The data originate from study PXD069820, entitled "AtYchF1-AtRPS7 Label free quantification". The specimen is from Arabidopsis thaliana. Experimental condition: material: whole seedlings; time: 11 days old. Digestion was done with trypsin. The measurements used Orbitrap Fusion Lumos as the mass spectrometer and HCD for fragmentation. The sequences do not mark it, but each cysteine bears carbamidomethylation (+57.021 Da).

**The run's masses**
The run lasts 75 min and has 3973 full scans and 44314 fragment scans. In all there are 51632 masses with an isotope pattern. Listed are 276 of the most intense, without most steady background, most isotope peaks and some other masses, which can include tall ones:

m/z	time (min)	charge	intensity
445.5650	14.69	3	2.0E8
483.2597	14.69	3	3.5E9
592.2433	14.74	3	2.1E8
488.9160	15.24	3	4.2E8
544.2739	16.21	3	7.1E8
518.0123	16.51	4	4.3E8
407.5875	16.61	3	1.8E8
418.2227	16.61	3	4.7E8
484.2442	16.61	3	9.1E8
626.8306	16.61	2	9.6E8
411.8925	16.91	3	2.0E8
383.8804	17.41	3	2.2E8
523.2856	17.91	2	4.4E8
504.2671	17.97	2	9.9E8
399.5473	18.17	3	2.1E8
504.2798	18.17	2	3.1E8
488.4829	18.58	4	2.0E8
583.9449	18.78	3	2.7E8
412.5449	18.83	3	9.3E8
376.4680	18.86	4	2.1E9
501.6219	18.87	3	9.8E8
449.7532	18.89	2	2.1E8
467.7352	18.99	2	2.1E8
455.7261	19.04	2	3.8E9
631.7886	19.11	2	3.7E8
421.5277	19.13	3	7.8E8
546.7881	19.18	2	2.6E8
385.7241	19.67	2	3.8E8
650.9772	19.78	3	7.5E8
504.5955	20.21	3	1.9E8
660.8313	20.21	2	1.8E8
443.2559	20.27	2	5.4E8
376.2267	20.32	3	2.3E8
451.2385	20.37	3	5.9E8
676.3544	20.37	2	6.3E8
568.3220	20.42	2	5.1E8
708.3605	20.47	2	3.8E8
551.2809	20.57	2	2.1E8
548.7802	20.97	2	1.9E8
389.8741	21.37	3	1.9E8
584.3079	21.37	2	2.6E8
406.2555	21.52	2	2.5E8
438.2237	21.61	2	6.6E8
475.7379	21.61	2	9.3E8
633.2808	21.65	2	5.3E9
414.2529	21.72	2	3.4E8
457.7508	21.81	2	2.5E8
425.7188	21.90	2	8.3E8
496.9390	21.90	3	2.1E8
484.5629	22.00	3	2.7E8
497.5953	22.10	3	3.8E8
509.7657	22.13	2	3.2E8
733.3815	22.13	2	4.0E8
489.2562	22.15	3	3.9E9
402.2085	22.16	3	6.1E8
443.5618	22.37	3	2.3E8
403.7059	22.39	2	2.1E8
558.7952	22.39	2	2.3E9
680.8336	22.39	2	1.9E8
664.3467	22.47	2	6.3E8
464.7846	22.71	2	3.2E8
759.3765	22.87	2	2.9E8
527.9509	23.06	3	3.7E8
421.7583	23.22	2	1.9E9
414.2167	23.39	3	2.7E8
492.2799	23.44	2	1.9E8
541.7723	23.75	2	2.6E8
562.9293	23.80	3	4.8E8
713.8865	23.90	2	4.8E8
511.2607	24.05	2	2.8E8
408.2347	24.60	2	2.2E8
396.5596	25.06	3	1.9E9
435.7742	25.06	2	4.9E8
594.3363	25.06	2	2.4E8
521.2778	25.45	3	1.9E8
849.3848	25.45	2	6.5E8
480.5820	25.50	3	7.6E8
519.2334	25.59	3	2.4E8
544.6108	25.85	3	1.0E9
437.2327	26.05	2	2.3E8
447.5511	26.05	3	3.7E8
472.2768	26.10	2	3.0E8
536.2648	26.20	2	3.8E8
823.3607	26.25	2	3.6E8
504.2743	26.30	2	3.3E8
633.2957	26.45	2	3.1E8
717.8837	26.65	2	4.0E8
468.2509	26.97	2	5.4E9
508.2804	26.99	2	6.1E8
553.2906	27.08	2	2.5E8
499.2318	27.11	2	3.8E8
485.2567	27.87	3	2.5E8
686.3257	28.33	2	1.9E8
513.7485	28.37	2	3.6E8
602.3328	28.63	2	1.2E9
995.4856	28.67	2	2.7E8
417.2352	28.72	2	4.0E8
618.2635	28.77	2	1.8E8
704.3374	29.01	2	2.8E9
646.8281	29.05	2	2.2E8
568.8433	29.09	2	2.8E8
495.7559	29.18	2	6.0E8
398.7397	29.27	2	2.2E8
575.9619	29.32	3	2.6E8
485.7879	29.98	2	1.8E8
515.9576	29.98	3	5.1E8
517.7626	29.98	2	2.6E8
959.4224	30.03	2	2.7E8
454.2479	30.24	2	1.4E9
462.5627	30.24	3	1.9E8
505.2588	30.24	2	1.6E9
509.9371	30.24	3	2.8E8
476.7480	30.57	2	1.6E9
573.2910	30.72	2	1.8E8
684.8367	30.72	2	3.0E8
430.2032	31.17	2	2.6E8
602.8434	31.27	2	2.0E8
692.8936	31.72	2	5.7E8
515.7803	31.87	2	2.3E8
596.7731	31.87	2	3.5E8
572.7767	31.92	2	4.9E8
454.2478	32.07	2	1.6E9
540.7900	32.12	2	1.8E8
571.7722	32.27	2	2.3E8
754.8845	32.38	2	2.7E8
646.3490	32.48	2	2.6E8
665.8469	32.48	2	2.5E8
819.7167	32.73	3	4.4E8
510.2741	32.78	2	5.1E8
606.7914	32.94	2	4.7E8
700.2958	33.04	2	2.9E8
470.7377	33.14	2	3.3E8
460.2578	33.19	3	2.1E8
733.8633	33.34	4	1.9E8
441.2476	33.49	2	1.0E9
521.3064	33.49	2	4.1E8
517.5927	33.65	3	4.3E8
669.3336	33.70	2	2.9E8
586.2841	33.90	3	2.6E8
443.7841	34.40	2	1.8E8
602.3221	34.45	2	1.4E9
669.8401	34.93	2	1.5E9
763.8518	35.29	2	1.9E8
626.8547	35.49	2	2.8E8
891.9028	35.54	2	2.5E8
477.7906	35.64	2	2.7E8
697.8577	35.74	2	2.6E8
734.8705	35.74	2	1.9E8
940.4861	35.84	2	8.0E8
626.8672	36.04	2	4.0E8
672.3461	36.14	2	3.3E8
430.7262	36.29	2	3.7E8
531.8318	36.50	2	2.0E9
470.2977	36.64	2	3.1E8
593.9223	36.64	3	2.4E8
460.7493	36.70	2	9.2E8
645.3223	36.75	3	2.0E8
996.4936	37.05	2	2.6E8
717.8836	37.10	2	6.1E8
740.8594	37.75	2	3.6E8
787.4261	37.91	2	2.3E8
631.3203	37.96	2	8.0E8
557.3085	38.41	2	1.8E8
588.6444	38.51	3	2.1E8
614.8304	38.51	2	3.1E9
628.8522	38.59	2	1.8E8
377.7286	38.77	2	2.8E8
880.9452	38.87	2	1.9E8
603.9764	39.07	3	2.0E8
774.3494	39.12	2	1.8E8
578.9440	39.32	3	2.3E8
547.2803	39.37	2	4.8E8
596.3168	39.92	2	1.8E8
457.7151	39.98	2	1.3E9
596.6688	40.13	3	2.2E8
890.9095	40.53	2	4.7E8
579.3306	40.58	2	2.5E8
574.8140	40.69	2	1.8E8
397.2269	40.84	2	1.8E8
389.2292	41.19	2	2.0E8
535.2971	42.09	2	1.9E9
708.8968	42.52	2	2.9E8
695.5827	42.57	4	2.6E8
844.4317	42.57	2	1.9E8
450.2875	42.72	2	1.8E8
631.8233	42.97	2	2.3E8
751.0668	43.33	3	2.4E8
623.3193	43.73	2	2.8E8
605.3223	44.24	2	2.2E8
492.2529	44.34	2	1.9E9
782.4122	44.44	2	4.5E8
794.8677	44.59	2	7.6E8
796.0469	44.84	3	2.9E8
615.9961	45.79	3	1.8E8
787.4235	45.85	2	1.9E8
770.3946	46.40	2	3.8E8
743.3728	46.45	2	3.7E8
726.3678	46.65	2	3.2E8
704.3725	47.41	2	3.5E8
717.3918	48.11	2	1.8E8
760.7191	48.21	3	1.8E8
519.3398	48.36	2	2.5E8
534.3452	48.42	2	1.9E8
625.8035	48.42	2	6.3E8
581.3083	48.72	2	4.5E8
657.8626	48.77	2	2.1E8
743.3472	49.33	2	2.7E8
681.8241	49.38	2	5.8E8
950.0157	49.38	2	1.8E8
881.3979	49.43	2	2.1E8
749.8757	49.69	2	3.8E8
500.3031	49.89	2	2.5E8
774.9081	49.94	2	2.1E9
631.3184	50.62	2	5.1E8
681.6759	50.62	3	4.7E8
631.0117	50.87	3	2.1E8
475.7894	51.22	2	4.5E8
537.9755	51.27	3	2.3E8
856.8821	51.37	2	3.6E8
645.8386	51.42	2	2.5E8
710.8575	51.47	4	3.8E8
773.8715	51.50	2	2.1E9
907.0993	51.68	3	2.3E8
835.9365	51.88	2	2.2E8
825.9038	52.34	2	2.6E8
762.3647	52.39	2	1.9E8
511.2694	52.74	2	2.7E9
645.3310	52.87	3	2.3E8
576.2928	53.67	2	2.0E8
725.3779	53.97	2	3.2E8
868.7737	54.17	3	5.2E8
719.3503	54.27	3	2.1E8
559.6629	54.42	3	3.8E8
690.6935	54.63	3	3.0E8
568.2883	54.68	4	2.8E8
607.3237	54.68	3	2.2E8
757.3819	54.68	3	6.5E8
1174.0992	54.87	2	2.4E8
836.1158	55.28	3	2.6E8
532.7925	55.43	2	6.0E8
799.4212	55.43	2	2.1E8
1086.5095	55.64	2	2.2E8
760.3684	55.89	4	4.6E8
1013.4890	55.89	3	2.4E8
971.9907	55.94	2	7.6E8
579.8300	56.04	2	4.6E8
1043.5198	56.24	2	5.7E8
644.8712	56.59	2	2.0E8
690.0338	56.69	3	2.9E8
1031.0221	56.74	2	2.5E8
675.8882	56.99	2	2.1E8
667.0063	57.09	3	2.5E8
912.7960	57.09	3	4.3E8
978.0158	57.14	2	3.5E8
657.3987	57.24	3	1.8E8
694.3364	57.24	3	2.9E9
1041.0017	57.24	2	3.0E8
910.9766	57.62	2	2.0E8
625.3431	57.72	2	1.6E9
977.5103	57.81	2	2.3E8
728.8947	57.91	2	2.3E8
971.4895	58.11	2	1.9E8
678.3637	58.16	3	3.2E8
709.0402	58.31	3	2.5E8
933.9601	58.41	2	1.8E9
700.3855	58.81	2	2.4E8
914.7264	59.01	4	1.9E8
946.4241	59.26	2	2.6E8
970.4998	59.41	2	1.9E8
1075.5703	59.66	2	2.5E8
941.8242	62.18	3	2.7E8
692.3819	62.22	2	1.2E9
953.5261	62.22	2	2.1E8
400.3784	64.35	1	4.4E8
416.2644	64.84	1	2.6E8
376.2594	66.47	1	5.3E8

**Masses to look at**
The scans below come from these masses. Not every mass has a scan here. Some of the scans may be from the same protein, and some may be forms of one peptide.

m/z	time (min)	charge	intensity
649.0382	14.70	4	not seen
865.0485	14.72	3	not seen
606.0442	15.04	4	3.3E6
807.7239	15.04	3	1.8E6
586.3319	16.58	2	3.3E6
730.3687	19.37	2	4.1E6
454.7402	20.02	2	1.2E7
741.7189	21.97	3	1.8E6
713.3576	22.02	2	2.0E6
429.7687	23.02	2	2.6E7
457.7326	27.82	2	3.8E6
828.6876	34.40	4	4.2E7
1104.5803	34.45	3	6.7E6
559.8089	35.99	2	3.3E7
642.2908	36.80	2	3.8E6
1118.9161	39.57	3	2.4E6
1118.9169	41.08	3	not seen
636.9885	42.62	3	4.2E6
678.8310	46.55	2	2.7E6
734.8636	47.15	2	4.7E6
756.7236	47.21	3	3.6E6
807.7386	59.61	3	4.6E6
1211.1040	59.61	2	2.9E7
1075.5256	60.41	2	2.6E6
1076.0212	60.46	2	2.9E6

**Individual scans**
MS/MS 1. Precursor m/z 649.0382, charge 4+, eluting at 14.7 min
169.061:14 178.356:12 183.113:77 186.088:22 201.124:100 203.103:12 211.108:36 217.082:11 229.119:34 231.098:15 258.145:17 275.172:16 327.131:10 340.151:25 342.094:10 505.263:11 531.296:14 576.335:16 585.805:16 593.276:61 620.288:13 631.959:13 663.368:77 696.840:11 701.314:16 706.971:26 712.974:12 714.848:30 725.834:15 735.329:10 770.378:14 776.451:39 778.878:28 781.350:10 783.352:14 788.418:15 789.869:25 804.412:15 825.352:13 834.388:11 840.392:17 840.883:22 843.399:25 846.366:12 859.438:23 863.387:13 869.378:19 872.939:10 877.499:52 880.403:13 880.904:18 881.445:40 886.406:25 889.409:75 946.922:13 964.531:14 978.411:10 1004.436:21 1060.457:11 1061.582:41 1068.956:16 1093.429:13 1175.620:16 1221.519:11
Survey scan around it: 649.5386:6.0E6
Annotated peaks: y4 = 505.263, y5 = 620.288, y8 = 978.411, y9 = 1093.429, y10 = 1221.519, y12++ = 725.834, y14++ = 840.883, y15++ = 889.409, y15+++ = 593.276, y16++ = 946.922, y17++ = 1004.436, y18++ = 1068.956, y18+++ = 712.974, b2 = 229.119, y2-H2O = 258.145, y13-H2O++ = 781.350, y15-H2O++ = 880.403, b2-H2O = 211.108, b3-H2O = 340.151, a2 = 201.124, y15-H2O++ iso1 = 880.904
Candidate: EVEVEDDPTETKKDDQDDQTEK
Confidence: near certain, 99%
Alternatives: none in contention

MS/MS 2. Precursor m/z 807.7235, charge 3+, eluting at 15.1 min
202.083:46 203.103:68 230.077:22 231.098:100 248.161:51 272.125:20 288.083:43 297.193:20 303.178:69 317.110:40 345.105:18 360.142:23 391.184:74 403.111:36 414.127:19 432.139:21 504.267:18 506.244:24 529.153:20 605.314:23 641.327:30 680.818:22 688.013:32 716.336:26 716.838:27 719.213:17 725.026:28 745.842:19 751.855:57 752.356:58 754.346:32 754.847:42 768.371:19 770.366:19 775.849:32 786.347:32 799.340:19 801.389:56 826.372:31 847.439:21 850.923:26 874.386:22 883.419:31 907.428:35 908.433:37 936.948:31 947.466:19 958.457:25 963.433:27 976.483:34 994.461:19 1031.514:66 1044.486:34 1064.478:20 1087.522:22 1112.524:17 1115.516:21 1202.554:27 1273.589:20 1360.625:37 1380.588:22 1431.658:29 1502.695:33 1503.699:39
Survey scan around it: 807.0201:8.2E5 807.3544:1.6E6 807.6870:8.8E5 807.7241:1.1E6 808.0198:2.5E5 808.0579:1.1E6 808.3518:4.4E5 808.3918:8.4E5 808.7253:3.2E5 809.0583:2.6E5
Annotated peaks: y2 = 248.161, y4 = 506.244, y5 = 605.314, y7 = 847.439, y8 = 976.483, y14++ = 768.371, y16++ = 883.419, y17++ = 947.466, y19++ = 1031.514, y19+++ = 688.013, b2 = 231.098, b3 = 360.142, b10 = 1044.486, b18++ = 958.457, y12-NH3++ = 680.818, a2 = 203.103, internal-PAK = 297.193
Candidate: TEEPAKTEGTSGEKEEIVEETK
Confidence: near certain, 99%
Alternatives: none in contention
Another precursor seems to contribute: SGGDDDGDVVAASASAHHEHIKDE/3 at m/z 807.02, with b3 = 202.083, b4 = 317.110, y3 = 391.184, b5 = 432.139, y4 = 504.267, y5 = 641.327, b8 = 719.213, y6 = 770.366, y7 = 907.428, y9 = 1115.516, y10 = 1202.554, y11 = 1273.589, y12 = 1360.625, y13 = 1431.658, y14 = 1502.695

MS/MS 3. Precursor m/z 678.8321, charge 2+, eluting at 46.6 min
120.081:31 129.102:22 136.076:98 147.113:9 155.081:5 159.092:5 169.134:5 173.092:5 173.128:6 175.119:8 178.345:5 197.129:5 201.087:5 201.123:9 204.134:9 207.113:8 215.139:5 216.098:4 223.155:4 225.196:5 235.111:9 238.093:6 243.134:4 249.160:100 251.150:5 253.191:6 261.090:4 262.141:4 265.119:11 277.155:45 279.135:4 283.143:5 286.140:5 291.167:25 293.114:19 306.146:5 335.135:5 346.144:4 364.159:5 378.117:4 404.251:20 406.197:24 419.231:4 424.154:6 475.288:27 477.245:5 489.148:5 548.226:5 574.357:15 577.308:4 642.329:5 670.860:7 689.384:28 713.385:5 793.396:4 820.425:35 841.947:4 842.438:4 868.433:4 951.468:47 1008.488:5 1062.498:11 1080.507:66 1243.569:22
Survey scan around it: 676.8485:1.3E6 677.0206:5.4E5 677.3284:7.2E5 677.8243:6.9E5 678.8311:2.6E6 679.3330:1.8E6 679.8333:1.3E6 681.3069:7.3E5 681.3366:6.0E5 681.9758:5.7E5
Annotated peaks: y1 = 147.113, y2 = 204.134, y3 = 291.167, y4 = 404.251, y5 = 475.288, y6 = 574.357, y7 = 689.384, y8 = 820.425, y9 = 951.468, y10 = 1080.507, y11 = 1243.569, b2 = 277.155, b3 = 406.197, y1-H2O = 129.102, y10-H2O = 1062.498, a2 = 249.160, internal-LS-CO = 173.128, internal-LS = 201.123, internal-EM = 261.090, internal-YE-CO = 265.119, internal-DVA = 286.140, internal-YE = 293.114, internal-MDV = 346.144, internal-MMD = 378.117, internal-YEM = 424.154, imm Y = 136.076
Candidate: IYEMMDVALSGK
Confidence: near certain, 99%
Alternatives: none in contention

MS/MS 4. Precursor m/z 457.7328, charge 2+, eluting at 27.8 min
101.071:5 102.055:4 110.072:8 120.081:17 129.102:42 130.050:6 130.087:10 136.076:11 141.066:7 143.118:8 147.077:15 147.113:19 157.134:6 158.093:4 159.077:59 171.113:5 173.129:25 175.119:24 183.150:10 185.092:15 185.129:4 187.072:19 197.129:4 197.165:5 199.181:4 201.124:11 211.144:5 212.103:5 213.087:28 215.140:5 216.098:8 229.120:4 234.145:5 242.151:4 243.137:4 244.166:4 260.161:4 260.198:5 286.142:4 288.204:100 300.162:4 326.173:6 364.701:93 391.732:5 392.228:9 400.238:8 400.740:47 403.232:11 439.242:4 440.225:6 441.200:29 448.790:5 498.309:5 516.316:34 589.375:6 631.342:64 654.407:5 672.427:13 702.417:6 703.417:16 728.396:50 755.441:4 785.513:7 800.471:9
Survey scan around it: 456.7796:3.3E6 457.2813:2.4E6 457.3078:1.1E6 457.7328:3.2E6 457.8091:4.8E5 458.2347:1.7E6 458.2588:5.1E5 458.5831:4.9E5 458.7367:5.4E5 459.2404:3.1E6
Annotated peaks: y1 = 175.119, y2 = 288.204, y3 = 403.232, y4 = 516.316, y5 = 631.342, y6 = 728.396, y6++ = 364.701, b2 = 187.072, y1-NH3 = 158.093, y4-H2O = 498.309, a2 = 159.077, internal-PD-CO = 185.092, internal-DL-CO = 201.124, internal-PD = 213.087, internal-DL = 229.120, internal-PDL = 326.173, internal-PDLD = 441.200
Candidate: DAPDLDIR
Confidence: near certain, 99%
Alternatives: none in contention

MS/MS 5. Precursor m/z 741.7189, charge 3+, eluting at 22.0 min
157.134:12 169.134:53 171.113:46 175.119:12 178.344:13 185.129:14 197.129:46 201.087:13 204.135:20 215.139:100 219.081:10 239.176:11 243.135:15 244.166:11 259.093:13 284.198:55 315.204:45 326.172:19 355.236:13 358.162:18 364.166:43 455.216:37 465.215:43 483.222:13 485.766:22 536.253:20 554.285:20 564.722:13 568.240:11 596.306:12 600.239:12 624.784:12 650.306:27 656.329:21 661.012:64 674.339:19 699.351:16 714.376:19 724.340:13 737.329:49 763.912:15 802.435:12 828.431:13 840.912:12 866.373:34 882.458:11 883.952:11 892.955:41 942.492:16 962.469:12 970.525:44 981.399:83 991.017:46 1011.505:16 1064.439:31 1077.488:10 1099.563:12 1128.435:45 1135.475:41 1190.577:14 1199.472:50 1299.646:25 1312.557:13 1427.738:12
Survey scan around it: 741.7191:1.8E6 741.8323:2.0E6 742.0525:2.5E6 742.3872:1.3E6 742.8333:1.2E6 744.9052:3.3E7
Annotated peaks: y3 = 315.204, y6 = 674.339, y7 = 802.435, y9 = 970.525, y9++ = 485.766, y10 = 1099.563, y12 = 1299.646, y13 = 1427.738, y13++ = 714.376, y14++ = 763.912, y15++ = 828.431, y16++ = 892.955, y17++ = 942.492, y18++ = 991.017, y18+++ = 661.012, b2 = 243.135, y6-H2O = 656.329, y16-H2O++ = 883.952, b10-NH3++ = 554.285, a2 = 215.139, internal-PVE = 326.172, internal-VEE = 358.162, internal-PVEE = 455.216
Candidate: EIPVEEVKAEEPAKTEEPAK
Confidence: near certain, 99%
Alternatives: none in contention

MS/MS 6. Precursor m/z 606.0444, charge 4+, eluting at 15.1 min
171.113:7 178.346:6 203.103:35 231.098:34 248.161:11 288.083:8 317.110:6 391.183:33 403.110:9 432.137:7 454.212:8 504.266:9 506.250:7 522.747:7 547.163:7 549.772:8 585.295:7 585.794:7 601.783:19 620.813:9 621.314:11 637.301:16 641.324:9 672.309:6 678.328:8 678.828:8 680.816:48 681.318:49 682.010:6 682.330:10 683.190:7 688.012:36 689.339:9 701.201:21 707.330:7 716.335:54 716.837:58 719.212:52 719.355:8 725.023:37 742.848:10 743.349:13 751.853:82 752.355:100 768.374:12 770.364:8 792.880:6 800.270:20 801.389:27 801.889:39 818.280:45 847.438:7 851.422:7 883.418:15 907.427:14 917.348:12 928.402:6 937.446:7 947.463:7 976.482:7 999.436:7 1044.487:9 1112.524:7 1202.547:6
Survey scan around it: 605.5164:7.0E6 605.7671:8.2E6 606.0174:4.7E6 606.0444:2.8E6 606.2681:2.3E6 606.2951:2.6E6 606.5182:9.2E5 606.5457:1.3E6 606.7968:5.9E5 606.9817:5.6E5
Same neutral mass as scan 2, in a different charge state and at about the same time. Recurring here: that scan's y2, y4, y7, y8, y14++, y16++, y17++ and y19+++.
Annotated peaks: y2 = 248.161, y4 = 506.250, y7 = 847.438, y8 = 976.482, y12++ = 689.339, y14++ = 768.374, y16++ = 883.418, y17++ = 947.463, y19+++ = 688.012, b2 = 231.098, b10 = 1044.487, b10++ = 522.747, b19+++ = 682.330, y11-NH3++ = 637.301, y12-NH3++ = 680.816, a2 = 203.103, p-NH3++++ = 601.783, y12-NH3++ iso1 = 681.318
Candidate: TEEPAKTEGTSGEKEEIVEETK
Confidence: near certain, 99%
Alternatives: none in contention
Another precursor seems to contribute: SGGDDDGDVVAASASAHHEHIKDE/4 at m/z 605.52, with b4 = 317.110, y3 = 391.183, b5 = 432.137, y4 = 504.266, b6 = 547.163, y5 = 641.324, b8 = 719.212, y6 = 770.364, b9 = 818.280, y7 = 907.427, b10 = 917.348

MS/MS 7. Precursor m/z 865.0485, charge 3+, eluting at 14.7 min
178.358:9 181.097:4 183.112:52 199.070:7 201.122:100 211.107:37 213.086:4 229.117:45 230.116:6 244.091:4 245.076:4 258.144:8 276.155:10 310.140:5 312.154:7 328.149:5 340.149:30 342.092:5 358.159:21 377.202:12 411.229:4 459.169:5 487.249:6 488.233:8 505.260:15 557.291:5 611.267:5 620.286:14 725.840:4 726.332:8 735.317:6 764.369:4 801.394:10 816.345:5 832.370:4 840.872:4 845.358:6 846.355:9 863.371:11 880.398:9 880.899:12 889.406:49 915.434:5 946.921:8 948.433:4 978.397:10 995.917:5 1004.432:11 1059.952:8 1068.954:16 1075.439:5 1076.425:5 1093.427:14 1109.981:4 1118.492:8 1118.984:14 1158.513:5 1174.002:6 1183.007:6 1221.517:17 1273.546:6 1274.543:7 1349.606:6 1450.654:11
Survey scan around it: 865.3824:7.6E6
Same neutral mass as scan 1, in a different charge state and at about the same time. The peaks in common include scan 1's y9, y10, y12++, y14++, y15++, y16++, y17++ and y18++.
Annotated peaks: y2 = 276.155, y3 = 377.202, y4 = 505.260, y5 = 620.286, y6 = 735.317, y7 = 863.371, y8 = 978.397, y9 = 1093.427, y10 = 1221.517, y10++ = 611.267, y11 = 1349.606, y12 = 1450.654, y12++ = 725.840, y14++ = 840.872, y15++ = 889.406, y16++ = 946.921, y17++ = 1004.432, y18++ = 1068.954, y19++ = 1118.492, y20++ = 1183.007, b2 = 229.117, b3 = 358.159, y2-H2O = 258.144, y4-H2O = 487.249, y4-NH3 = 488.233, y7-H2O = 845.358, y14-NH3++ = 832.370, y15-H2O++ = 880.398, y15-NH3++ = 880.899, y17-NH3++ = 995.917, y18-H2O++ = 1059.952, y19-NH3++ = 1109.981, y20-H2O++ = 1174.002, b2-H2O = 211.107, b3-H2O = 340.149, a2 = 201.122, internal-DP = 213.086, internal-DQ = 244.091, internal-ED = 245.076, internal-PTE-H2O = 310.140, internal-PTE = 328.149, internal-VEDD = 459.169, internal-PTETK = 557.291, y19++ iso1 = 1118.984
Candidate: EVEVEDDPTETKKDDQDDQTEK
Confidence: near certain, 99%
Alternatives: none in contention

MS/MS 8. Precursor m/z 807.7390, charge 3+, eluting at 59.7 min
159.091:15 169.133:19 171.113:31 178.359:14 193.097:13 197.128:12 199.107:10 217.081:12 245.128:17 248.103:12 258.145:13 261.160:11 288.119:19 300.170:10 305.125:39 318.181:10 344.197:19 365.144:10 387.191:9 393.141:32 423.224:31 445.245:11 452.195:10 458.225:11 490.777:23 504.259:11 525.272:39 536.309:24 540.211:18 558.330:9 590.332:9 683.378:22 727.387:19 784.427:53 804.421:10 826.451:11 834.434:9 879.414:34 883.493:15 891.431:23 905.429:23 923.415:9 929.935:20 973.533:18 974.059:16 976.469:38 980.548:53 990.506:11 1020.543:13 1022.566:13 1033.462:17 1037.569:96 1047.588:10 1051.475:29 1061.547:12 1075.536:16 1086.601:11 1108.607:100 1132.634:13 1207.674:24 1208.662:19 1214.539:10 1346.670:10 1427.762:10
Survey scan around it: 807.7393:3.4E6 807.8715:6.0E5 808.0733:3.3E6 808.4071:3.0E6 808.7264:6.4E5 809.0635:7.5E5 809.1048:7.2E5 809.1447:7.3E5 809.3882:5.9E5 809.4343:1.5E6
Annotated peaks: y3 = 423.224, y4 = 536.309, y5 = 683.378, y6 = 784.427, y7 = 883.493, y8 = 980.548, y8++ = 490.777, y9 = 1037.569, y10 = 1108.607, y11 = 1207.674, y13 = 1427.762, b2 = 171.113, b3 = 258.145, b4 = 387.191, b5 = 458.225, b10 = 923.415, b12 = 1051.475, b13 = 1214.539, y9-NH3 = 1020.543, b12-H2O = 1033.462, internal-PV-CO = 169.133, internal-PV = 197.128, internal-SE = 217.081, internal-FI = 261.160, internal-SEA = 288.119, internal-PVTF = 445.245, internal-PVTFI = 558.330
Candidate: AVSEASSSFGAGYVAGPVTFIFEK
Confidence: near certain, 99%
Alternatives: none in contention

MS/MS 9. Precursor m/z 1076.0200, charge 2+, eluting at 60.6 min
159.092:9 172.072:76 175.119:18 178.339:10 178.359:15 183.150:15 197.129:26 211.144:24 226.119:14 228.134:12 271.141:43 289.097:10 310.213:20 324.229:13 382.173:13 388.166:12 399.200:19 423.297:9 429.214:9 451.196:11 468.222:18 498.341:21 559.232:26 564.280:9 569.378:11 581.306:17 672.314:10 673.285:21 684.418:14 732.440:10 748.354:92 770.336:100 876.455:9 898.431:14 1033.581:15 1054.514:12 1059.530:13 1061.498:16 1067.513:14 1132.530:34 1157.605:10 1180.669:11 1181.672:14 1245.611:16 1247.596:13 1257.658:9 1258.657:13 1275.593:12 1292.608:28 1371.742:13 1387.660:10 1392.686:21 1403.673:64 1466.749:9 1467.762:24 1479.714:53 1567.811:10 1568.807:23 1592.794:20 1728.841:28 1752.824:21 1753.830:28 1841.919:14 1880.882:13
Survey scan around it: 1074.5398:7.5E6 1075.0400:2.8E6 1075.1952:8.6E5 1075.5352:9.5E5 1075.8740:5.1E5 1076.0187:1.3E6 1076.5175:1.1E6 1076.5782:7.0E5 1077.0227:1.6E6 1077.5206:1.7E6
Annotated peaks: y1 = 175.119, y5 = 684.418, y9 = 1157.605, y10 = 1258.657, y11 = 1371.742, p-NH3++ = 1067.513, imm W = 159.092
Candidate: YWDWELTN(+0.98)ETQPIWLR
Confidence: toss-up, 45%
Alternatives: YWDWELTNETQ(+0.98)PIWLR (long shot, 10%)
The fragments leave the site open.

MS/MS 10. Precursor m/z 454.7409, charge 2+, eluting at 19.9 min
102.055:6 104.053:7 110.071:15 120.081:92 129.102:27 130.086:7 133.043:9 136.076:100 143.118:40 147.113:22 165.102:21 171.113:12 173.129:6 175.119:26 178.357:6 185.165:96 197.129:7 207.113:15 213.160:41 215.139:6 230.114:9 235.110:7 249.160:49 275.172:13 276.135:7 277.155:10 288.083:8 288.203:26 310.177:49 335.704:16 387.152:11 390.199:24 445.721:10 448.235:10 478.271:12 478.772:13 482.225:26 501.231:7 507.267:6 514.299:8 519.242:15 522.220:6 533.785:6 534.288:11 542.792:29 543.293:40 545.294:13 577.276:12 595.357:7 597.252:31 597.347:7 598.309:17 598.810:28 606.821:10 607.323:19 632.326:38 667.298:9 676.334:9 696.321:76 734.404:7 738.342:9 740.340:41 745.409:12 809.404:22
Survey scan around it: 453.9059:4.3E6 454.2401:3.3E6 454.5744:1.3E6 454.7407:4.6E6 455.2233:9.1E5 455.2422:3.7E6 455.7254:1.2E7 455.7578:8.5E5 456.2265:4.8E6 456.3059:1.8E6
Annotated peaks: y1 = 147.113, y2 = 310.177, y4 = 482.225, y5 = 597.252, y6 = 696.321, y7 = 809.404, b2 = 213.160, y1-H2O = 129.102, y1-NH3 = 130.086, a2 = 185.165, internal-DGD = 288.083, internal-VDGD = 387.152, imm Y = 136.076
Candidate: VLVDGDYK
Confidence: near certain, 99%
Alternatives: none in contention

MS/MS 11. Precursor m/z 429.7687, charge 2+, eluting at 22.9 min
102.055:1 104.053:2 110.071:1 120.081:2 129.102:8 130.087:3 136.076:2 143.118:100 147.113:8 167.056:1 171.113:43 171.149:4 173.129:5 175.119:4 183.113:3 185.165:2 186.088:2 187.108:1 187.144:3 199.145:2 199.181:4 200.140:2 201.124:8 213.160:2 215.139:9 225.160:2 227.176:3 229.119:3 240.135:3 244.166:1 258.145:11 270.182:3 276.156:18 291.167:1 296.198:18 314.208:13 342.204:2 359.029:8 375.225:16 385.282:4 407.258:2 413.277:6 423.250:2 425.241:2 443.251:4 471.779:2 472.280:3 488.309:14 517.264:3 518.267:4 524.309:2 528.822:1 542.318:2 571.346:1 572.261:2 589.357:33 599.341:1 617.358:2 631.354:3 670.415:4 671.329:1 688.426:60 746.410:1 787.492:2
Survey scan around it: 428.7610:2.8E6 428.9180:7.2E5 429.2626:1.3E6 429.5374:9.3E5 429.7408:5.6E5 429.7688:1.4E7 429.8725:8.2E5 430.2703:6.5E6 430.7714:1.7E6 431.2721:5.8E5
Annotated peaks: y1 = 147.113, y2 = 276.156, y3 = 375.225, y4 = 488.309, y5 = 589.357, y6 = 688.426, y7 = 787.492, b2 = 171.113, b3 = 270.182, y1-H2O = 129.102, y1-NH3 = 130.087, y2-H2O = 258.145, y5-H2O = 571.346, y6-H2O = 670.415, a2 = 143.118, internal-VV-CO = 171.149, internal-VT-CO = 173.129, internal-VT-H2O = 183.113, internal-LV-CO = 185.165, internal-TL-CO = 187.144, internal-VV = 199.145, internal-VT = 201.124, internal-LV = 213.160, internal-TL = 215.139, internal-VE = 229.119, internal-VTL-H2O = 296.198, internal-VTL = 314.208, internal-LVE = 342.204, internal-VVTL = 413.277, internal-TLVE = 443.251, imm E = 102.055
Candidate: AVVTLVEK
Confidence: near certain, 99%
Alternatives: none in contention

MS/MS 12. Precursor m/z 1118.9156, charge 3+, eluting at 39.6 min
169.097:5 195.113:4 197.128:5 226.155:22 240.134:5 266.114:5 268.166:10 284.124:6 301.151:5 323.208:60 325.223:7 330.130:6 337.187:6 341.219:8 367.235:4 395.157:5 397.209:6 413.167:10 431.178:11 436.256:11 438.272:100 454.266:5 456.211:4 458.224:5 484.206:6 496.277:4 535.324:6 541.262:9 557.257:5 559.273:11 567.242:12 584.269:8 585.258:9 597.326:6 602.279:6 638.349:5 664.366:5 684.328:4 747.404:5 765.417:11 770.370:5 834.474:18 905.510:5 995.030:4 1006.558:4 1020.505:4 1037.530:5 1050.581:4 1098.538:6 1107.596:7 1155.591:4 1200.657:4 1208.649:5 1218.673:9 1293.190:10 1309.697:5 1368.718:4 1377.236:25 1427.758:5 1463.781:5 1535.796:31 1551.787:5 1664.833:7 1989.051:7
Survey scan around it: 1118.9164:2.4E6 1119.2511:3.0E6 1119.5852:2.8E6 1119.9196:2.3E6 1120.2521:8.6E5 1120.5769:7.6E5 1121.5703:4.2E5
Annotated peaks: y3 = 341.219, y4 = 438.272, y6 = 638.349, y8 = 834.474, y9 = 905.510, y10 = 1006.558, y11 = 1107.596, y12 = 1208.649, y13 = 1309.697, y15 = 1535.796, y16 = 1664.833, y19 = 1989.051, y19++ = 995.030, y25++ = 1293.190, y27++ = 1377.236, y28++ = 1427.758, b2 = 301.151, b5 = 602.279, b7 = 770.370, b10 = 1037.530, y2-H2O = 226.155, y3-H2O = 323.208, y27-NH3++ = 1368.718, b2-NH3 = 284.124, b3-NH3 = 413.167, b4-NH3 = 484.206, b5-H2O = 584.269, b5-NH3 = 585.258, b10-NH3 = 1020.505, internal-PA = 169.097, internal-PP = 195.113, internal-PV = 197.128, internal-APA = 240.134, internal-PAV = 268.166, internal-PVK = 325.223, internal-EEA = 330.130, internal-PAPA = 337.187, internal-PAVV = 367.235, internal-PVAE = 397.209, internal-EEAT = 431.178, internal-PAPAV = 436.256, internal-PVKE = 454.266, internal-PAVVE = 496.277, internal-PAPAVV = 535.324, internal-PAVVET = 597.326
Candidate: (+43.01)-KEEATPAPAVVETPVKEPETTTTAPVAEPPKP
Confidence: toss-up, 45%
Alternatives: K(+43.01)EEATPAPAVVETPVKEPETTTTAPVAEPPKP (toss-up, 45%)
The fragments leave the site open.

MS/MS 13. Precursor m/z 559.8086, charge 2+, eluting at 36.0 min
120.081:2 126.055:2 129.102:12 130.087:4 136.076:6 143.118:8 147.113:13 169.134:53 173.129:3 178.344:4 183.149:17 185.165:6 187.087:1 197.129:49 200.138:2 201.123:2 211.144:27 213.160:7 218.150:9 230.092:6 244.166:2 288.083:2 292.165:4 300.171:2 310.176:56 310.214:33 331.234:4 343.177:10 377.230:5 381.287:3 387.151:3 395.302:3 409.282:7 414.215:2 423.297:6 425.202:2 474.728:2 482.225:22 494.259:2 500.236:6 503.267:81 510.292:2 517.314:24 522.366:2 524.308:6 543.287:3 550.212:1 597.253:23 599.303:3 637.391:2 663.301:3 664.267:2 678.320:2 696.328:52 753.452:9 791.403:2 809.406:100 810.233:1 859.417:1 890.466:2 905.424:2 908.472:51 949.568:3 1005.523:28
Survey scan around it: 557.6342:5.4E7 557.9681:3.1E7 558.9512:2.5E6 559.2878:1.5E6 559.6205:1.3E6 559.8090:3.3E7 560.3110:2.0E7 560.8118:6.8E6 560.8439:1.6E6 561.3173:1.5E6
Relative to scan 10, the neutral mass is about 210.14 Da heavier. Shared peaks include that scan's y1, y2, y4, y5 and y7. Shifted by that mass: that scan's b2 to 423.297 (b4 here).
Annotated peaks: y1 = 147.113, y2 = 310.176, y3 = 425.202, y4 = 482.225, y5 = 597.253, y7 = 809.406, y8 = 908.472, y9 = 1005.523, y9++ = 503.267, b2 = 211.144, b3 = 310.214, b4 = 423.297, b5 = 522.366, b6 = 637.391, y1-H2O = 129.102, y1-NH3 = 130.087, y2-H2O = 292.165, y8-H2O = 890.466, y9-H2O++ = 494.259, a2 = 183.149, a4 = 395.302, internal-PV-CO = 169.134, internal-VL-CO = 185.165, internal-PV = 197.129, internal-VL = 213.160, internal-DGD = 288.083, internal-VDGD = 387.151, internal-PVLV = 409.282, internal-PVLVD = 524.308, imm Y = 136.076
Candidate: IPVLVDGDYK
Confidence: near certain, 99%
Alternatives: none in contention

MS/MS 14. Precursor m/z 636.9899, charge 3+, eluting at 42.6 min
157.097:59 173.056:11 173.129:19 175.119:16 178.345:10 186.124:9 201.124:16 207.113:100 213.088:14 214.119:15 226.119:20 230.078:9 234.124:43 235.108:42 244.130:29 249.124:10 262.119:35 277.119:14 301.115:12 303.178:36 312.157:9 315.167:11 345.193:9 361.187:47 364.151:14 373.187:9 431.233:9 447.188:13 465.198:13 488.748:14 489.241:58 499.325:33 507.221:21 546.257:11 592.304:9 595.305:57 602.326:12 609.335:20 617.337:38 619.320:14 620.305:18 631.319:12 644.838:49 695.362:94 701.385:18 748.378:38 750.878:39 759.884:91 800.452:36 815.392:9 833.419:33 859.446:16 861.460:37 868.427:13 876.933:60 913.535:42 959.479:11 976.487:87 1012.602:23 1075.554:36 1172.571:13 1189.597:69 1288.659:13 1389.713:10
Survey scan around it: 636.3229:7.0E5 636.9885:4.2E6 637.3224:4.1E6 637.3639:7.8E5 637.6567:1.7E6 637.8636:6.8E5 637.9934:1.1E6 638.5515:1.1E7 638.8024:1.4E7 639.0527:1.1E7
Annotated peaks: y1 = 175.119, y2 = 303.178, y4 = 489.241, y5 = 617.337, y6 = 748.378, y7 = 861.460, y7++ = 431.233, y8 = 976.487, y8++ = 488.748, y9 = 1075.554, y10 = 1189.597, y10++ = 595.305, y11 = 1288.659, y11++ = 644.838, y12 = 1389.713, y12++ = 695.362, y13++ = 759.884, y14++ = 833.419, y15++ = 876.933, b2 = 157.097, b3 = 244.130, y10-NH3 = 1172.571, y13-H2O++ = 750.878, y15-NH3++ = 868.427, b3-H2O = 226.119, b4-H2O = 373.187, p-NH3+++ = 631.319, internal-TV-CO = 173.129, internal-KG = 186.124, internal-TV = 201.124, internal-SF-CO = 207.113, internal-VN = 214.119, internal-SF = 235.108, internal-FE-CO = 249.124, internal-FE = 277.119, internal-TVN = 315.167, internal-SFE = 364.151, internal-SFET = 465.198
Candidate: GVSFETVNVDLMKGEQR
Confidence: near certain, 99%
Alternatives: none in contention

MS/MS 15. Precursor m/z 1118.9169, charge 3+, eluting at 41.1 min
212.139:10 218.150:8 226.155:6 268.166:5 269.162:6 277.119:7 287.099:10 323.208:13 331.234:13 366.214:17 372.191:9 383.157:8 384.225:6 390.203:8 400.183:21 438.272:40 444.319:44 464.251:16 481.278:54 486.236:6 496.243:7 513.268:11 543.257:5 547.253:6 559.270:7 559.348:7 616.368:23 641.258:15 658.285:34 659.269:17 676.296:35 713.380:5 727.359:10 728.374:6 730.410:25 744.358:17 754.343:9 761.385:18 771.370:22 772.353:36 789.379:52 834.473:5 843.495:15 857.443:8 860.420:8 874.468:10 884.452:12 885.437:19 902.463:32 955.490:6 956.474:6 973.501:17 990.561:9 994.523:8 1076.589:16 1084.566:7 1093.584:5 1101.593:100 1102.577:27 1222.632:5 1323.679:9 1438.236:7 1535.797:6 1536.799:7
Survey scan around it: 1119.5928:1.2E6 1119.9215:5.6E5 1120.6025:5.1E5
Annotated peaks: y3 = 384.225, y4 = 481.278, b5 = 559.270, b7 = 727.359, b10 = 994.523, b11 = 1093.584, b12 = 1222.632, b13 = 1323.679, y2-H2O = 269.162, y3-H2O = 366.214, y4-NH3 = 464.251
Candidate: KEEATPAPAVVETPVKEPETTTTAPVAEPPK(+43.01)P
Confidence: toss-up, 40%
Alternatives: none in contention

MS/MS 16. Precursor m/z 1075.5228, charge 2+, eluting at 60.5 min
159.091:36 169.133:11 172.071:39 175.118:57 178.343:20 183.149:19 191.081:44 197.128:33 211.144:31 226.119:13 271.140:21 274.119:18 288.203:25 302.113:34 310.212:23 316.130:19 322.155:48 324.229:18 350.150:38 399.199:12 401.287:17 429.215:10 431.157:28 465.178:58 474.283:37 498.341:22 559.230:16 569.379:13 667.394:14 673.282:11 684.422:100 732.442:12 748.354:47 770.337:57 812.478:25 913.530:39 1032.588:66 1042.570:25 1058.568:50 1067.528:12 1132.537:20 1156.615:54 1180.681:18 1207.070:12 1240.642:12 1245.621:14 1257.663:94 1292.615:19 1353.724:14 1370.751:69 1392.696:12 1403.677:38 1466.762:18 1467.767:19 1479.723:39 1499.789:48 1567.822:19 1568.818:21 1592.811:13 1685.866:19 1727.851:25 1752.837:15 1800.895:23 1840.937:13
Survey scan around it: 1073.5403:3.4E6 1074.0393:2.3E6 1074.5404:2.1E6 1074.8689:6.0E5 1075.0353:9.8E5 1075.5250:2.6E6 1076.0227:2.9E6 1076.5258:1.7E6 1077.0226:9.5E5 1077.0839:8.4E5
Annotated peaks: y1 = 175.118, y2 = 288.203, y3 = 474.283, y5 = 684.422, y6 = 812.478, y7 = 913.530, y8 = 1042.570, y9 = 1156.615, y10 = 1257.663, y11 = 1370.751, y12 = 1499.789, y13 = 1685.866, y14 = 1800.895, b2 = 350.150, b3 = 465.178, y5-NH3 = 667.394, y10-NH3 = 1240.642, y11-NH3 = 1353.724, a2 = 322.155, internal-PI-CO = 183.149, internal-PI = 211.144, internal-QP = 226.119, internal-WD-CO = 274.119, internal-WD = 302.113, internal-WE = 316.130, internal-WEL = 429.215, internal-DWE = 431.157, imm W = 159.091
Candidate: YWDWELTNETQPIWLR
Confidence: near certain, 99%
Alternatives: none in contention

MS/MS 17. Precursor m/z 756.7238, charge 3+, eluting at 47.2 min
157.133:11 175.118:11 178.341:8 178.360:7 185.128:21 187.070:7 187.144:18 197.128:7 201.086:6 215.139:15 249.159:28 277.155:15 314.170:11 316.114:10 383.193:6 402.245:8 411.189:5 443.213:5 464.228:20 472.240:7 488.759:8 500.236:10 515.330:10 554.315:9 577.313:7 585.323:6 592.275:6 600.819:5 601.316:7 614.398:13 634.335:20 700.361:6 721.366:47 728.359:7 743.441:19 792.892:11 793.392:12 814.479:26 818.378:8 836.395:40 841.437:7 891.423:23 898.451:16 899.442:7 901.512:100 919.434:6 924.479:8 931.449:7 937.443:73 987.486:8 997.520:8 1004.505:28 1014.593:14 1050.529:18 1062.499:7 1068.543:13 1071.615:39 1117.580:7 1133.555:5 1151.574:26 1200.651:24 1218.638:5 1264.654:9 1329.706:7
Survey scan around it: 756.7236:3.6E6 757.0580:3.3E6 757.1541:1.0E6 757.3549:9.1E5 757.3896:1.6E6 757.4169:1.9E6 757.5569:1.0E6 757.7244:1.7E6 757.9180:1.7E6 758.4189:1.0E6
Annotated peaks: y1 = 175.118, y4 = 464.228, y5 = 577.313, y6 = 634.335, y7 = 721.366, y8 = 836.395, y9 = 937.443, y10 = 1050.529, y11 = 1151.574, y12 = 1264.654, b2 = 277.155, b8 = 891.423, b9 = 1004.505, b10 = 1117.580, b11 = 1218.638, y8-H2O = 818.378, y9-H2O = 919.434, y11-H2O = 1133.555, b9-NH3 = 987.486, b11-H2O++ = 600.819, a2 = 249.159, internal-AD = 187.070, internal-IT-CO = 187.144, internal-IT-H2O = 197.128, internal-IT = 215.139, b11-H2O++ iso1 = 601.316
Candidate: IYADKENGIITLTDSGIGMTR
Confidence: near certain, 99%
Alternatives: none in contention
Another precursor seems to contribute: LAEEGISAEVINLR/2 at m/z 757.42, with b2 = 185.128, b3 = 314.170, y3 = 402.245, b4 = 443.213, b5 = 500.236, y4 = 515.330, y5 = 614.398, y6 = 743.441, y7 = 814.479, y8 = 901.512, y9 = 1014.593, y10 = 1071.615, y11 = 1200.651, y12 = 1329.706

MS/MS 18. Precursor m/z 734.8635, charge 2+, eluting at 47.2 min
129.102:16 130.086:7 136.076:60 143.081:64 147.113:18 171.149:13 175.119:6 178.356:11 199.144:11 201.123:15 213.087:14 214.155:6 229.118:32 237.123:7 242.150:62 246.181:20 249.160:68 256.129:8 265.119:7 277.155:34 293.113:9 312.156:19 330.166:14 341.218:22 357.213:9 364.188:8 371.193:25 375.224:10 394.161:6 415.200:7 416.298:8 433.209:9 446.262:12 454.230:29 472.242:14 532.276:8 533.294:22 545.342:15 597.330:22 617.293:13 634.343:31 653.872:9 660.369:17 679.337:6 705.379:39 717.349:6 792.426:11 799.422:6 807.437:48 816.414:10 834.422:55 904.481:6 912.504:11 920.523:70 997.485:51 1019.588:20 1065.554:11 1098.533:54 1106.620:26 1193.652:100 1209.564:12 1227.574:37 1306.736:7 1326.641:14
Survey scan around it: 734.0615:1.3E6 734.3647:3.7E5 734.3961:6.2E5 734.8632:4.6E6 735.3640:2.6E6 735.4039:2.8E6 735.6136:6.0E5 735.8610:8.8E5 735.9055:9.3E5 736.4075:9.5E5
Annotated peaks: y1 = 147.113, y2 = 246.181, y3 = 375.224, y4 = 446.262, y5 = 533.294, y6 = 634.343, y7 = 705.379, y8 = 834.422, y9 = 997.485, y10 = 1098.533, y11 = 1227.574, y12 = 1326.641, b1 = 143.081, b2 = 242.150, b3 = 371.193, b4 = 472.242, y1-H2O = 129.102, y1-NH3 = 130.086, y3-H2O = 357.213, y8-H2O = 816.414, y11-H2O = 1209.564, b4-H2O = 454.230, b5-H2O = 617.293, a2 = 214.155, internal-VE-CO = 201.123, internal-VE = 229.118, internal-TY-CO = 237.123, internal-TY = 265.119, internal-YE = 293.113, internal-VET-H2O = 312.156, internal-VET = 330.166, internal-ETY = 394.161, imm Y = 136.076
Candidate: (+43.01)-VVETYEATSAEVK
Confidence: very likely, 90%
Alternatives: none in contention

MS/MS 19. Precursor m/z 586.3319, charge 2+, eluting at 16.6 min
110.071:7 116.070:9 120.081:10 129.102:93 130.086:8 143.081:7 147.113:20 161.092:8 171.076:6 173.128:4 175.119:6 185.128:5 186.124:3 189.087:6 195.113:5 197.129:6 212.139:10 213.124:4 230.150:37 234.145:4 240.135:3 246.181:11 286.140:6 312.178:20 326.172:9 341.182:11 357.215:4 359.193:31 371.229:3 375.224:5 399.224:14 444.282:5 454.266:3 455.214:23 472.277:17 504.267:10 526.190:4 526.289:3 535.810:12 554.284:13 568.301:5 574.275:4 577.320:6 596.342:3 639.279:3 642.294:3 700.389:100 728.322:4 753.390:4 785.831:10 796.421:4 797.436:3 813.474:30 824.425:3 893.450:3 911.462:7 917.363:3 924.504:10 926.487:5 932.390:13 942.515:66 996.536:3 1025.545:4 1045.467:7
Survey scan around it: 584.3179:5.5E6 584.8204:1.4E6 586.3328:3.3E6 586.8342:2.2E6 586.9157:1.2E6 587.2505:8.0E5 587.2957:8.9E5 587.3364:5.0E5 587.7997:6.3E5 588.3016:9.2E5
Annotated peaks: y1 = 147.113, y2 = 246.181, y3 = 375.224, y4 = 504.267, y6 = 700.389, y7 = 813.474, y8 = 942.515, y9++ = 535.810, b2 = 230.150, b3 = 359.193, b4 = 472.277, b7 = 797.436, b7++ = 399.224, b8 = 926.487, b9 = 1025.545, y1-H2O = 129.102, y1-NH3 = 130.086, y3-H2O = 357.215, y8-H2O = 924.504, b2-H2O = 212.139, b2-NH3 = 213.124, b3-H2O = 341.182, b4-H2O = 454.266, a4 = 444.282, internal-PV = 197.129, internal-PVE = 326.172, internal-KEI = 371.229, internal-PVEE = 455.214, internal-PVEEV = 554.284
Candidate: TKEIPVEEVK
Confidence: near certain, 99%
Alternatives: none in contention

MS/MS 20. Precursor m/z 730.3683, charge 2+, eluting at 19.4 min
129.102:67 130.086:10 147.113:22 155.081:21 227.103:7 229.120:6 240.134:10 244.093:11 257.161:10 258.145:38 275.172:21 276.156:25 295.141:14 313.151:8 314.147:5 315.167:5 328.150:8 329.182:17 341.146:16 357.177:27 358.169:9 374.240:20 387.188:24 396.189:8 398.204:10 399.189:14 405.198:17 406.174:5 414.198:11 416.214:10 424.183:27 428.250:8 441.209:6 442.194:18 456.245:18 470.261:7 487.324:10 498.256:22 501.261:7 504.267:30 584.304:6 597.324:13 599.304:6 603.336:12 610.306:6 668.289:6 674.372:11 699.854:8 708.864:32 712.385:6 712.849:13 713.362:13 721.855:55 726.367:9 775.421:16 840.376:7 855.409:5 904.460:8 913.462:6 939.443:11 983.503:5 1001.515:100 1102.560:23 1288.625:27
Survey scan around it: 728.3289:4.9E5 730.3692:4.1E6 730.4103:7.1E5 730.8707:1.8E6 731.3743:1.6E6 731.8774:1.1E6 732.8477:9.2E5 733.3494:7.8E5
Annotated peaks: y1 = 147.113, y2 = 276.156, y3 = 405.198, y4 = 504.267, y5 = 603.336, y6 = 674.372, y7 = 775.421, y8 = 904.460, y9 = 1001.515, y9++ = 501.261, y10 = 1102.560, y12 = 1288.625, b3 = 358.169, y1-H2O = 129.102, y1-NH3 = 130.086, y2-H2O = 258.145, y3-H2O = 387.188, y9-H2O = 983.503, b3-NH3 = 341.146, b4-H2O = 441.209, b4-NH3 = 442.194, b6-NH3 = 668.289, b8-NH3 = 840.376, b9-NH3 = 939.443, p-NH3++ = 721.855, internal-PE = 227.103, internal-VE = 229.120, internal-ETP = 328.150, internal-PETA = 399.189, internal-PETAV = 498.256, internal-PETAVV = 597.324
Candidate: (+43.01)-KGETPETAVVEEK
Confidence: very likely, 90%
Alternatives: none in contention

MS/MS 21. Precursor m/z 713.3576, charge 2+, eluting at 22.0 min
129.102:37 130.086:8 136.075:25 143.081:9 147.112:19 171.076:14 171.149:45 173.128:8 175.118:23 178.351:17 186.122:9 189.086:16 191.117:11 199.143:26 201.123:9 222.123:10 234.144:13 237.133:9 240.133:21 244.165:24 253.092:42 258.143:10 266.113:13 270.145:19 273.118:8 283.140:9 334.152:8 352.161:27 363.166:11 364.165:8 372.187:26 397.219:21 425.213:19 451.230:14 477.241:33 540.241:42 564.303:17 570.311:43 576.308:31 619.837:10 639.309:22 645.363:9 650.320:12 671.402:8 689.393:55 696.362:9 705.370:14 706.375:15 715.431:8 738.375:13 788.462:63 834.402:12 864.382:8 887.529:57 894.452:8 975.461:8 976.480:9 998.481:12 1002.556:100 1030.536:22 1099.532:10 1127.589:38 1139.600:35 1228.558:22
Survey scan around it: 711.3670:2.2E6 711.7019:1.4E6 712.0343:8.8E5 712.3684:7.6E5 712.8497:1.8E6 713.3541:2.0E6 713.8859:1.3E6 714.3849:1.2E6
Relative to scan 18, the neutral mass is about 43.01 Da lighter. Recurring here: that scan's y1 and y7. Moved by the same mass: scan 18's b2 to 199.143.
Annotated peaks: y1 = 147.112, y7 = 705.370, b2 = 199.143, y1-H2O = 129.102, y1-NH3 = 130.086, a2 = 171.149, imm Y = 136.075
Candidate: VVETYEATSAEVK
Confidence: very likely, 90%
Alternatives: none in contention
Another precursor seems to contribute: STVHDVVLVGGSTR/2 at m/z 713.89, with y1 = 175.118, b2 = 189.086, b4 = 425.213, y5 = 477.241, b5 = 540.241, y6 = 576.308, b6 = 639.309, y7 = 689.393, b7 = 738.375, y8 = 788.462, y9 = 887.529, y10 = 1002.556

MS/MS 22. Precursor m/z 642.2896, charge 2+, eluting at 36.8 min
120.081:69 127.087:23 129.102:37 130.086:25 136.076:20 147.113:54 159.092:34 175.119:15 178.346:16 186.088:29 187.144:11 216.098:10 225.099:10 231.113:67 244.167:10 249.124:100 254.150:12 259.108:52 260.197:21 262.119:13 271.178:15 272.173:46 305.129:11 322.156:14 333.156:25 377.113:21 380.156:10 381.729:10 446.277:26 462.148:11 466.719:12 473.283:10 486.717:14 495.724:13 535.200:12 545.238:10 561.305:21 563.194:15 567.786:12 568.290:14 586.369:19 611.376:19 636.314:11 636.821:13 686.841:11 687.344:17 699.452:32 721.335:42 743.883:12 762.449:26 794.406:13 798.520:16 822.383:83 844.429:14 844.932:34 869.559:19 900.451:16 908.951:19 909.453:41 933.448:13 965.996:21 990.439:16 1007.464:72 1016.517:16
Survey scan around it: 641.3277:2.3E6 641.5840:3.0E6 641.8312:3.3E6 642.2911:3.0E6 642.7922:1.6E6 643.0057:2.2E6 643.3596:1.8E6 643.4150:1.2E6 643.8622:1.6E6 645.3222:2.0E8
Annotated peaks: y1 = 147.113, y2 = 260.197, y3 = 446.277, y4 = 561.305, y5 = 721.335, y6 = 822.383, y8 = 1007.464, y1-H2O = 129.102, y1-NH3 = 130.086, y7-H2O++ = 466.719, y8-NH3 = 990.439, y8-NH3++ = 495.724, b2-H2O = 259.108, b5-H2O = 545.238, a2 = 249.124, internal-GQ = 186.088, internal-FGQ = 333.156, internal-TCD = 377.113, internal-CDW = 462.148, internal-TCDW = 563.194, imm F = 120.081, imm W = 159.092
Candidate: EFGQTCDWIK
Confidence: near certain, 99%
Alternatives: none in contention

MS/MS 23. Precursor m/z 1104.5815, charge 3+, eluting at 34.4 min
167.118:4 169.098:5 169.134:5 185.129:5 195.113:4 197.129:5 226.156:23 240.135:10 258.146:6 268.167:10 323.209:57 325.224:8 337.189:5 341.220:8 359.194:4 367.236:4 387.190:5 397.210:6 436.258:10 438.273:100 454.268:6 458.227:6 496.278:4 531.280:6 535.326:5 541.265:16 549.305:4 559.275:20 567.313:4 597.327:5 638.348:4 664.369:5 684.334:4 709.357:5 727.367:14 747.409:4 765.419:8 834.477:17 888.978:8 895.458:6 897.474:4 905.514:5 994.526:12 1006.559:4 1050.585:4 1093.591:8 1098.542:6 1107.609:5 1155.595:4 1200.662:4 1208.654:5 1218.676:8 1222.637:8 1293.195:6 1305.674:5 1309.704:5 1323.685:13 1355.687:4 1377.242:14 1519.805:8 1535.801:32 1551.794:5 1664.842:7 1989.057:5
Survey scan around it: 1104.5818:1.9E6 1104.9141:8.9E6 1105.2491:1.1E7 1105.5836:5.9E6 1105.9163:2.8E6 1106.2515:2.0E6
Annotated peaks: y3 = 341.220, y4 = 438.273, y5 = 567.313, y6 = 638.348, y8 = 834.477, y9 = 905.514, y10 = 1006.559, y11 = 1107.609, y12 = 1208.654, y13 = 1309.704, y15 = 1535.801, y16 = 1664.842, y19 = 1989.057, y25++ = 1293.195, y27++ = 1377.242, b2 = 258.146, b3 = 387.190, b4 = 458.227, b5 = 559.275, b7 = 727.367, b9 = 895.458, b10 = 994.526, b11 = 1093.591, b12 = 1222.637, b13 = 1323.685, b15 = 1519.805, b17++ = 888.978, y2-H2O = 226.156, y3-H2O = 323.209, y5-H2O = 549.305, b2-H2O = 240.135, b5-H2O = 541.265, b7-H2O = 709.357, b13-H2O = 1305.674, a3 = 359.194, a5 = 531.280, internal-PP-CO = 167.118, internal-PA = 169.098, internal-PV-CO = 169.134, internal-PP = 195.113, internal-PV = 197.129, internal-PAV = 268.167, internal-PVK = 325.224, internal-PAPA = 337.189, internal-PAVV = 367.236, internal-PVAE = 397.210, internal-PAPAV = 436.258, internal-PVKE = 454.268, internal-PAVVE = 496.278, internal-PAPAVV = 535.326, internal-PAVVET = 597.327
Candidate: KEEATPAPAVVETPVKEPETTTTAPVAEPPKP
Confidence: near certain, 99%
Alternatives: none in contention

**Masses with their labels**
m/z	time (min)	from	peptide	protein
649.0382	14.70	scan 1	EVEVEDDPTETKKDDQDDQTEK	HSP90-6
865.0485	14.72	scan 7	EVEVEDDPTETKKDDQDDQTEK	HSP90-6
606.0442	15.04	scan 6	TEEPAKTEGTSGEKEEIVEETK	PCAP1
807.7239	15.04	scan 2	TEEPAKTEGTSGEKEEIVEETK	PCAP1
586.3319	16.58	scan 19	TKEIPVEEVK	PCAP1
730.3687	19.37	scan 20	(+43.01)-KGETPETAVVEEK	PCAP1
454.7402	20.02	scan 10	VLVDGDYK	GSTF10
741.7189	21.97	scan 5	EIPVEEVKAEEPAKTEEPAK	PCAP1
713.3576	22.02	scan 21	VVETYEATSAEVK	PCAP1
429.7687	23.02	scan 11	AVVTLVEK	GSTF10
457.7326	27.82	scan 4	DAPDLDIR	HSP90-6
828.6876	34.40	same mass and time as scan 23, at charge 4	KEEATPAPAVVETPVKEPETTTTAPVAEPPKP	PCAP1
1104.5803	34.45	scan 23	KEEATPAPAVVETPVKEPETTTTAPVAEPPKP	PCAP1
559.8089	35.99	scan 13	IPVLVDGDYK	GSTF10
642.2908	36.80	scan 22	EFGQTCDWIK	HSP90-6
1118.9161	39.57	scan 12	(+43.01)-KEEATPAPAVVETPVKEPETTTTAPVAEPPKP (site uncertain)	PCAP1
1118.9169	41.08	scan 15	KEEATPAPAVVETPVKEPETTTTAPVAEPPK(+43.01)P (only a guess)	PCAP1, if the peptide is right
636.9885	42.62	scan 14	GVSFETVNVDLMKGEQR	GSTF10
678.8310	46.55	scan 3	IYEMMDVALSGK	HSP90-6
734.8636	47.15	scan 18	(+43.01)-VVETYEATSAEVK	PCAP1
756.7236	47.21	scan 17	IYADKENGIITLTDSGIGMTR	HSP90-6
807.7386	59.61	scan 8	AVSEASSSFGAGYVAGPVTFIFEK	PCAP1
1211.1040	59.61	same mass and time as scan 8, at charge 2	AVSEASSSFGAGYVAGPVTFIFEK	PCAP1
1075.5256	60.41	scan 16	YWDWELTNETQPIWLR	HSP90-6
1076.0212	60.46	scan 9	YWDWELTN(+0.98)ETQPIWLR (only a guess)	HSP90-6, if the peptide is right

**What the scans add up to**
- Scans 1, 3, 4, 7, 16, 17 and 22: 6 peptides of Heat shock protein 90-6, mitochondrial (HSP90-6, F4JFN3). These scans cover residues 149-177, 314-335, 346-361, 631-640 and 752-763 of its 799 residues. Scan 9 may belong here too.
- Scans 2, 5, 6, 8, 12, 18, 19, 20, 21 and 23: 7 peptides of Plasma membrane-associated cation-binding protein 1 (PCAP1, Q96262). These scans cover residues 55-67, 102-125, 136-186 and 194-225 of its 225 residues. Scan 15 may belong here too.
- Scans 10, 11, 13 and 14: 4 peptides of Glutathione S-transferase F10 (GSTF10, P42761). These scans cover residues 16-40 and 53-62 of its 215 residues.